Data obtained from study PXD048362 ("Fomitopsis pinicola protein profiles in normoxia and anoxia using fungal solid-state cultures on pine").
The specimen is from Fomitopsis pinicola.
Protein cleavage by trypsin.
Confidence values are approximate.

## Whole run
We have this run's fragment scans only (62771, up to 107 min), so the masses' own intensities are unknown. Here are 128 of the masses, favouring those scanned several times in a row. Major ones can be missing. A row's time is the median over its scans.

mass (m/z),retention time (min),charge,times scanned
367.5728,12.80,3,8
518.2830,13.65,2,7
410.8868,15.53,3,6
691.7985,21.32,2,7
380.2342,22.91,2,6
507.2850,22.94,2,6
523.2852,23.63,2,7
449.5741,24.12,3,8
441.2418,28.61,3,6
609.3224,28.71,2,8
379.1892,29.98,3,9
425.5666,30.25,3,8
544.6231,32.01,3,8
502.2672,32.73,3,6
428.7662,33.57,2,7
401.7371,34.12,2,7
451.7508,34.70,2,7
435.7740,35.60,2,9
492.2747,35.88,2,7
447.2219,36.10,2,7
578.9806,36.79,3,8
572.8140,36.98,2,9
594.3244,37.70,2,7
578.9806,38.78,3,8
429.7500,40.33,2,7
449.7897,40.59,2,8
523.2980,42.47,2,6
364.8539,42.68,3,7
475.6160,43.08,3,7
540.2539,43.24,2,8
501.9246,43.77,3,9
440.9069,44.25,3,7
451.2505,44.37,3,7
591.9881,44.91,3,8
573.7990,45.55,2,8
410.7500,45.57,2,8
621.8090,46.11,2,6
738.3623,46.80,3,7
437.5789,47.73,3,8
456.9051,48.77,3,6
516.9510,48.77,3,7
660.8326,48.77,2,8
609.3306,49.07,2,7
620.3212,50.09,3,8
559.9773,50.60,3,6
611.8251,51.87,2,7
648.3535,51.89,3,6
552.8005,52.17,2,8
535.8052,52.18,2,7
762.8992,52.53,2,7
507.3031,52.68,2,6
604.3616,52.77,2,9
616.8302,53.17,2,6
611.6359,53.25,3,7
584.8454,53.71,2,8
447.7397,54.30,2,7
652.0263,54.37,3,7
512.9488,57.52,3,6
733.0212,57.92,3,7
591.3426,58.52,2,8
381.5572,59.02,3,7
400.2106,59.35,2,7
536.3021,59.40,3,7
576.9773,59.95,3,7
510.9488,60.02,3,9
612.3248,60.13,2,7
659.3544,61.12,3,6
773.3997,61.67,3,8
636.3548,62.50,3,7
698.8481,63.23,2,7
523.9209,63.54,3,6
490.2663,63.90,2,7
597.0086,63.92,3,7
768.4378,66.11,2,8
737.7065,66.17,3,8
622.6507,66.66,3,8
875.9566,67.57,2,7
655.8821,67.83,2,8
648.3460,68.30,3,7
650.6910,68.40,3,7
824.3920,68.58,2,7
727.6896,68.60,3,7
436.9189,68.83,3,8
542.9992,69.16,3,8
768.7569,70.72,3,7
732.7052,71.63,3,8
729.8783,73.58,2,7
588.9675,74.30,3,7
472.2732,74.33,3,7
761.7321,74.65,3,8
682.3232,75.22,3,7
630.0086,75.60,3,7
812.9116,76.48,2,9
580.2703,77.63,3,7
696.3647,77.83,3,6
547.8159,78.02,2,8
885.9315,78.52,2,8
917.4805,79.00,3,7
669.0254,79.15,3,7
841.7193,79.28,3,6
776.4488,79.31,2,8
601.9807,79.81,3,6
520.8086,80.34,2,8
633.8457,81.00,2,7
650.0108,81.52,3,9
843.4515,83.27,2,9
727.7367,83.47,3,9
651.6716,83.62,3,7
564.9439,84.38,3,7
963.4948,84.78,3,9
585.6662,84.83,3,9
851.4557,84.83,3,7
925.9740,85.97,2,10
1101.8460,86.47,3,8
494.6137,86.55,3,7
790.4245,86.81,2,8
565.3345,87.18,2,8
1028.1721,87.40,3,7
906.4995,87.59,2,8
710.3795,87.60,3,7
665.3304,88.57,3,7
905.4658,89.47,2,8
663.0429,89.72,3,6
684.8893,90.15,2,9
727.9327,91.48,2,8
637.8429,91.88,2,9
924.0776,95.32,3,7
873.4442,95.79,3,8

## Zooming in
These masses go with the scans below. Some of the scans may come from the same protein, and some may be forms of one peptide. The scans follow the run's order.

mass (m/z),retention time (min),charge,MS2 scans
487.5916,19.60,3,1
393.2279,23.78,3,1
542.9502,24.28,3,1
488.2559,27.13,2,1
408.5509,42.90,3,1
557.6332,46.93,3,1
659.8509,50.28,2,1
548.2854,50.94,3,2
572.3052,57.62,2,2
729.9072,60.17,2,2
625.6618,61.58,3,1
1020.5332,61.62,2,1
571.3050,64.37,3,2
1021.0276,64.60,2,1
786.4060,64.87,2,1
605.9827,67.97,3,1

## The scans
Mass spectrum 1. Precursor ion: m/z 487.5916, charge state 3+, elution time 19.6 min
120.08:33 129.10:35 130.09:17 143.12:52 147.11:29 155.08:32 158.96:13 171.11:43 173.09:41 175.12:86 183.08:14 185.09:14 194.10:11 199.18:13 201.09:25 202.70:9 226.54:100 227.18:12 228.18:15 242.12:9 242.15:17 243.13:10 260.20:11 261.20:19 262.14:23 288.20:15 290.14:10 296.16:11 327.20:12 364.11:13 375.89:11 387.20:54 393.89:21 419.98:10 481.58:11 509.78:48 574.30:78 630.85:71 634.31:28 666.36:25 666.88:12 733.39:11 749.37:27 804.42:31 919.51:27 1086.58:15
Candidate peptides:
  EALELRPAGHPDR - 99%
Ion assignments: {"y1": 175.12, "y10++": 574.30, "y11++": 630.85, "y3": 387.20, "y9++": 509.78, "a2": 173.09, "y6-H2O": 634.31, "y7": 749.37, "b9-H2O": 919.51, "y12++": 666.36, "b2": 201.09, "b2-H2O": 183.08, "b3-H2O": 296.16, "parent-H2O+++": 481.58, "y3++": 194.10, "y2": 290.14, "internal LE": 243.13}

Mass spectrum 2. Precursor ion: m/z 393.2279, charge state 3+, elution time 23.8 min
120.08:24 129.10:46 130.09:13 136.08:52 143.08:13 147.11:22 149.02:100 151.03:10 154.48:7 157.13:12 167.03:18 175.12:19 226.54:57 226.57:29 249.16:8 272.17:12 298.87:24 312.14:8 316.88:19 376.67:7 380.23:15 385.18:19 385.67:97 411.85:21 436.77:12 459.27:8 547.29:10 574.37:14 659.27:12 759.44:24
Candidate peptides:
  AAYLGQGLTKR - 99%
Ion assignments: {"Y immonium": 136.08, "y7": 759.44, "y1": 175.12, "y7++": 380.23, "y5": 574.37, "b2": 143.08, "y8++": 436.77}

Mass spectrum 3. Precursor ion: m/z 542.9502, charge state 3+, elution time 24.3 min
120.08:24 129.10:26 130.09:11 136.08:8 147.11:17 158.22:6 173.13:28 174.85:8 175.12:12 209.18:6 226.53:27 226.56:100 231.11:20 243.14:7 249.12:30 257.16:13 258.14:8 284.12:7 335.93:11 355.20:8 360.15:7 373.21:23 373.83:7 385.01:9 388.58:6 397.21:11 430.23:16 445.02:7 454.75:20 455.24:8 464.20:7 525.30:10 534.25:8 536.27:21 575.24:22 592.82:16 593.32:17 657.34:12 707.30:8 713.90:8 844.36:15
Candidate peptides:
  EALELYPTGHANRR - 90%
Ion assignments: {"y9++": 536.27, "y8++": 454.75, "y10++": 592.82, "y1": 175.12, "y11++": 657.34, "y7-H2O++": 397.21, "Y immonium": 136.08}

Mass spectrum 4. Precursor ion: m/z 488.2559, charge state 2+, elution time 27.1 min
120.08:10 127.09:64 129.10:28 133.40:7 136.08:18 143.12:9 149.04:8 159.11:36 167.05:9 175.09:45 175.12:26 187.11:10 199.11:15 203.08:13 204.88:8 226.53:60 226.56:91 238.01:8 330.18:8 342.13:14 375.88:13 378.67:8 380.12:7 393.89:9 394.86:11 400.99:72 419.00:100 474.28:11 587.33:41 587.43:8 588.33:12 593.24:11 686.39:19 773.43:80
Candidate peptides:
  AMSVNNLAR - 85%
Ion assignments: {"y7": 773.43, "a2": 175.09, "y5": 587.33, "y1": 175.12, "y6": 686.39, "b2": 203.08}

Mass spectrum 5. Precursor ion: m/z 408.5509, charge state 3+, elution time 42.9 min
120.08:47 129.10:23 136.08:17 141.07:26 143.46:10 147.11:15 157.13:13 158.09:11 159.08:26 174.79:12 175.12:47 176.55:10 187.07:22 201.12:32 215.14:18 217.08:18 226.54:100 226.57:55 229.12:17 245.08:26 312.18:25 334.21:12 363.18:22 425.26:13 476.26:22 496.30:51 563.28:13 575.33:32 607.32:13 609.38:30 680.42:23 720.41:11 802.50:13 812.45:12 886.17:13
Candidate peptides:
  ADLDEAIALHR - 99%
Ion assignments: {"y4": 496.30, "y1": 175.12, "y5": 609.38, "a2": 159.08, "y2": 312.18, "y6": 680.42, "b2": 187.07, "y1-NH3": 158.09}

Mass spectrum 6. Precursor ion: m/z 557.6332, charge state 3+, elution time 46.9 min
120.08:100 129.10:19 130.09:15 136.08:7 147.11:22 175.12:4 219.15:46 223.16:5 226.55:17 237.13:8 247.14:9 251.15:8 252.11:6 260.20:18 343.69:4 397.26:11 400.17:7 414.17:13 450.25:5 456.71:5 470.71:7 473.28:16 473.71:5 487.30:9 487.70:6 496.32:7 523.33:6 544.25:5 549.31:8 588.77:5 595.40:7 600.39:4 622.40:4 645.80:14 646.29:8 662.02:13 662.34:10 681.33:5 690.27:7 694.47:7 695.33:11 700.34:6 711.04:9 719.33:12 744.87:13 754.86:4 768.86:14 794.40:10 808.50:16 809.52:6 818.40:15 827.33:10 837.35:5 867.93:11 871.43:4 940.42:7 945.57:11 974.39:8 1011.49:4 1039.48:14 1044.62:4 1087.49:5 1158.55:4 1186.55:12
Candidate peptides:
  LGNRSDLDEAIALQR - 80%
  VAGYRIDVEGDVHIK - 10%
The fragments do not clearly separate these candidates.
Ion assignments (first sequence): {"y4": 487.30, "y5": 600.39, "b8": 871.43, "y1": 175.12}

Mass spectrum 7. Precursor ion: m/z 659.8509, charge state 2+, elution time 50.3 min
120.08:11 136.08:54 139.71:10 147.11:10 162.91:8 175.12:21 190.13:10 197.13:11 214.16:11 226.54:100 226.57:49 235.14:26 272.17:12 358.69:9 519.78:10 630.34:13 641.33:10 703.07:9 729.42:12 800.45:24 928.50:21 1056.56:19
Candidate peptides:
  VYQQAVNLMPR - 99%
Ion assignments: {"Y immonium": 136.08, "a2": 235.14, "y7": 800.45, "y1": 175.12, "y8": 928.50, "y9": 1056.56, "y5": 630.34, "y2": 272.17, "y6": 729.42}

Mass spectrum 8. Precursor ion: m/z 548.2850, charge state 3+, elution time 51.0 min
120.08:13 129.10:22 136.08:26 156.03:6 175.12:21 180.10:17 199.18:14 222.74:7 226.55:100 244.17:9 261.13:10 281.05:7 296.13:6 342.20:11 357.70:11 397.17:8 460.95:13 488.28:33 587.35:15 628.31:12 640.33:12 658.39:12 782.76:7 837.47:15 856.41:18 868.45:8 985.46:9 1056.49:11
Candidate peptides:
  LGDRADLDEAVALER - 90%
Ion assignments: {"y4": 488.28, "y1": 175.12, "b8": 856.41, "y5": 587.35, "b6": 628.31, "y6": 658.39, "b10": 1056.49, "b9": 985.46}

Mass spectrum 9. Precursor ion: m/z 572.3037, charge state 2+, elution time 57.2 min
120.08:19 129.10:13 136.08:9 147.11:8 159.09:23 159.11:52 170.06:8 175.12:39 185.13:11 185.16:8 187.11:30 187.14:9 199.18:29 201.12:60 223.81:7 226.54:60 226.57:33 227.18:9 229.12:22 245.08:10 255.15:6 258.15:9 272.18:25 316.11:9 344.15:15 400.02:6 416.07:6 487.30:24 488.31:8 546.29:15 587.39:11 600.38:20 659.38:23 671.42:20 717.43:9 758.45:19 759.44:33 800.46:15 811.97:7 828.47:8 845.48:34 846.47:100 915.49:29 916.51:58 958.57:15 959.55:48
Candidate peptides:
  DLDEAIALQR - 99%
Ion assignments: {"a2": 201.12, "y1": 175.12, "y8": 915.49, "y4": 487.30, "b2": 229.12, "y6": 671.42, "y5": 600.38, "y7": 800.46, "b3": 344.15, "internal DEA": 316.11}

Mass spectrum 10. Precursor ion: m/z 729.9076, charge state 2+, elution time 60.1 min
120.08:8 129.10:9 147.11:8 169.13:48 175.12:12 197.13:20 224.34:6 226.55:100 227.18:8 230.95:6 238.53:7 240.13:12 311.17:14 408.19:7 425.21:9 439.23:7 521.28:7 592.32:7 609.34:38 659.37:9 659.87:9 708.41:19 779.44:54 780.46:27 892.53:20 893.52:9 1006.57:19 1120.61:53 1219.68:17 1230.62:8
Candidate peptides:
  AAPVNNLAVGLYTR - 99%
Ion assignments: {"y7": 779.44, "y10": 1120.61, "internal PV-CO": 169.13, "y5": 609.34, "y8": 892.53, "internal PV": 197.13, "y9": 1006.57, "y11": 1219.68, "internal PVN": 311.17, "y1": 175.12, "b3": 240.13, "internal PVNN": 425.21, "y3": 439.23}

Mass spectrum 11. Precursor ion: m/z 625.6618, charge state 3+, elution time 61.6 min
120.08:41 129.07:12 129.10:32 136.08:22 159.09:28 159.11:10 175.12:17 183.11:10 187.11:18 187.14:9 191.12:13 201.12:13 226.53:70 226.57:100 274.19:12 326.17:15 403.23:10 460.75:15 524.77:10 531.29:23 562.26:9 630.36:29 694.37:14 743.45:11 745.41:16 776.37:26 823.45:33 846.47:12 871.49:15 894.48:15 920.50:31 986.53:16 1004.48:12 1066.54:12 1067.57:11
Candidate peptides:
  FRQSQELDQLVQEVR - 99%
Ion assignments: {"F immonium": 120.08, "y5": 630.36, "b6": 776.37, "y4": 531.29, "y1": 175.12, "y8": 986.53, "y7": 871.49, "b8": 1004.48, "y2": 274.19, "y6": 743.45, "y3": 403.23}

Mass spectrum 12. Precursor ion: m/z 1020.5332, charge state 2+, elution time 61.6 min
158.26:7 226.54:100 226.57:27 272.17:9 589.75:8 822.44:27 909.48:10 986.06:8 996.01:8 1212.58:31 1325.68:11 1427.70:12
Candidate peptides:
  ALSTLQTLSTDSPPEQVPR - 90%
Ion assignments: {"y11": 1212.58, "y7": 822.44, "y12": 1325.68, "y8": 909.48, "y2": 272.17}

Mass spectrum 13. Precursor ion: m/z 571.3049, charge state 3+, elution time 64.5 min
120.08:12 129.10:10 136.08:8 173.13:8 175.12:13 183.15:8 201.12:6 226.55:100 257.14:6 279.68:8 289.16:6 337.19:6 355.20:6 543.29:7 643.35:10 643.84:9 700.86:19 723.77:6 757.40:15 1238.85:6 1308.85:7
Candidate peptides:
  TPLDSISIPDDLRNR - 99%
Ion assignments: {"y12++": 700.86, "y13++": 757.40, "y1": 175.12, "y11++": 643.35, "y4++": 279.68, "y9++": 543.29, "y5++": 337.19, "y2": 289.16}

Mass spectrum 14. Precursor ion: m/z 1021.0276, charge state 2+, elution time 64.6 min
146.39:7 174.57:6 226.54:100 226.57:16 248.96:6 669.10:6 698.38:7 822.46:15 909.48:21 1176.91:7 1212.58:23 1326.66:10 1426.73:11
Against scan 12, the neutral mass is about 0.99 Da heavier. The peaks in common include scan 12's y7, y8 and y11.
Candidate peptides:
  ALSTLQ(+0.98)TLSTDSPPEQVPR - 60%
Ion assignments: {"y11": 1212.58, "y8": 909.48, "y7": 822.46, "y13": 1426.73, "b7-H2O": 698.38}

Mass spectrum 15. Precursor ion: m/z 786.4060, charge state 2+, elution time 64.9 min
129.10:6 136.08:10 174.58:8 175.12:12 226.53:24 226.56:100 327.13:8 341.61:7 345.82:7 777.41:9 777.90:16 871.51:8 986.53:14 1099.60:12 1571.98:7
Candidate peptides:
  QSQELDQLVQEVR - 90%
Ion assignments: {"parent-NH3++": 777.90, "y8": 986.53, "y1": 175.12, "y9": 1099.60, "parent-H2O++": 777.41, "b3-NH3": 327.13, "y7": 871.51}

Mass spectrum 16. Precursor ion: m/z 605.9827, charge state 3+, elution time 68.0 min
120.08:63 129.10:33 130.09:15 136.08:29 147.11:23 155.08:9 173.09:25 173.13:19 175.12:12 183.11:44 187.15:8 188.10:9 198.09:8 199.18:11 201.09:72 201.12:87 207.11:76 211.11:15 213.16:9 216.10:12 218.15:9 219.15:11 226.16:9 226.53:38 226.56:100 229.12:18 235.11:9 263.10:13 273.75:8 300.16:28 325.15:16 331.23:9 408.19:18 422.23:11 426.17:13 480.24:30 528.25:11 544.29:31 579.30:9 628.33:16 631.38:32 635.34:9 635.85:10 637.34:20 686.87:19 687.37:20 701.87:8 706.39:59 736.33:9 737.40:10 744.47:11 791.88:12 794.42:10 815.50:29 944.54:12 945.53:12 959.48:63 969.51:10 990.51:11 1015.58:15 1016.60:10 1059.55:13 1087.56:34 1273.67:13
Candidate peptides: unassigned

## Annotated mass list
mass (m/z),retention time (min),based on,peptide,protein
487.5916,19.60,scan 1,EALELRPAGHPDR,CHAT domain-containing protein (S8FYU5)
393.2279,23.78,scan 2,AAYLGQGLTKR,CHAT domain-containing protein (S8FYU5)
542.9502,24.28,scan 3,EALELYPTGHANRR,CHAT domain-containing protein (S8FYU5)
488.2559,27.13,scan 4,AMSVNNLAR,CHAT domain-containing protein (S8FYU5)
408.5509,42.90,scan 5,ADLDEAIALHR,CHAT domain-containing protein (S8FYU5)
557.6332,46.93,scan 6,LGNRSDLDEAIALQR (uncertain),"CHAT domain-containing protein (S8FYU5), if the peptide is right"
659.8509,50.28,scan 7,VYQQAVNLMPR,CHAT domain-containing protein (S8FYU5)
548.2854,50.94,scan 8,LGDRADLDEAVALER,CHAT domain-containing protein (S8FYU5)
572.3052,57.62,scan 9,DLDEAIALQR,CHAT domain-containing protein (S8FYU5)
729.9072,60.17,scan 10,AAPVNNLAVGLYTR,CHAT domain-containing protein (S8FYU5)
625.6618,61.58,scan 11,FRQSQELDQLVQEVR,CHAT domain-containing protein (S8FYU5)
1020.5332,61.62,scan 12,ALSTLQTLSTDSPPEQVPR,CHAT domain-containing protein (S8FYU5)
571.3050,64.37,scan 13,TPLDSISIPDDLRNR,CHAT domain-containing protein (S8FYU5)
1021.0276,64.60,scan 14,ALSTLQ(+0.98)TLSTDSPPEQVPR (uncertain),"CHAT domain-containing protein (S8FYU5), if the peptide is right"
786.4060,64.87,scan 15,QSQELDQLVQEVR,CHAT domain-containing protein (S8FYU5)
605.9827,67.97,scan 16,unknown,-

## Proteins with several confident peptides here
- Scans 1, 2, 3, 4, 5, 7, 8, 9, 10, 11, 12, 13 and 15: 13 peptides of CHAT domain-containing protein (FOMPIDRAFT_83684, S8FYU5, Fomitopsis schrenkii). These scans cover residues 42-66, 88-97, 201-214, 291-299, 413-425, 443-457, 557-575, 581-602, 651-665 and 696-710 of its 983 residues. Scans 6 and 14 may belong here too.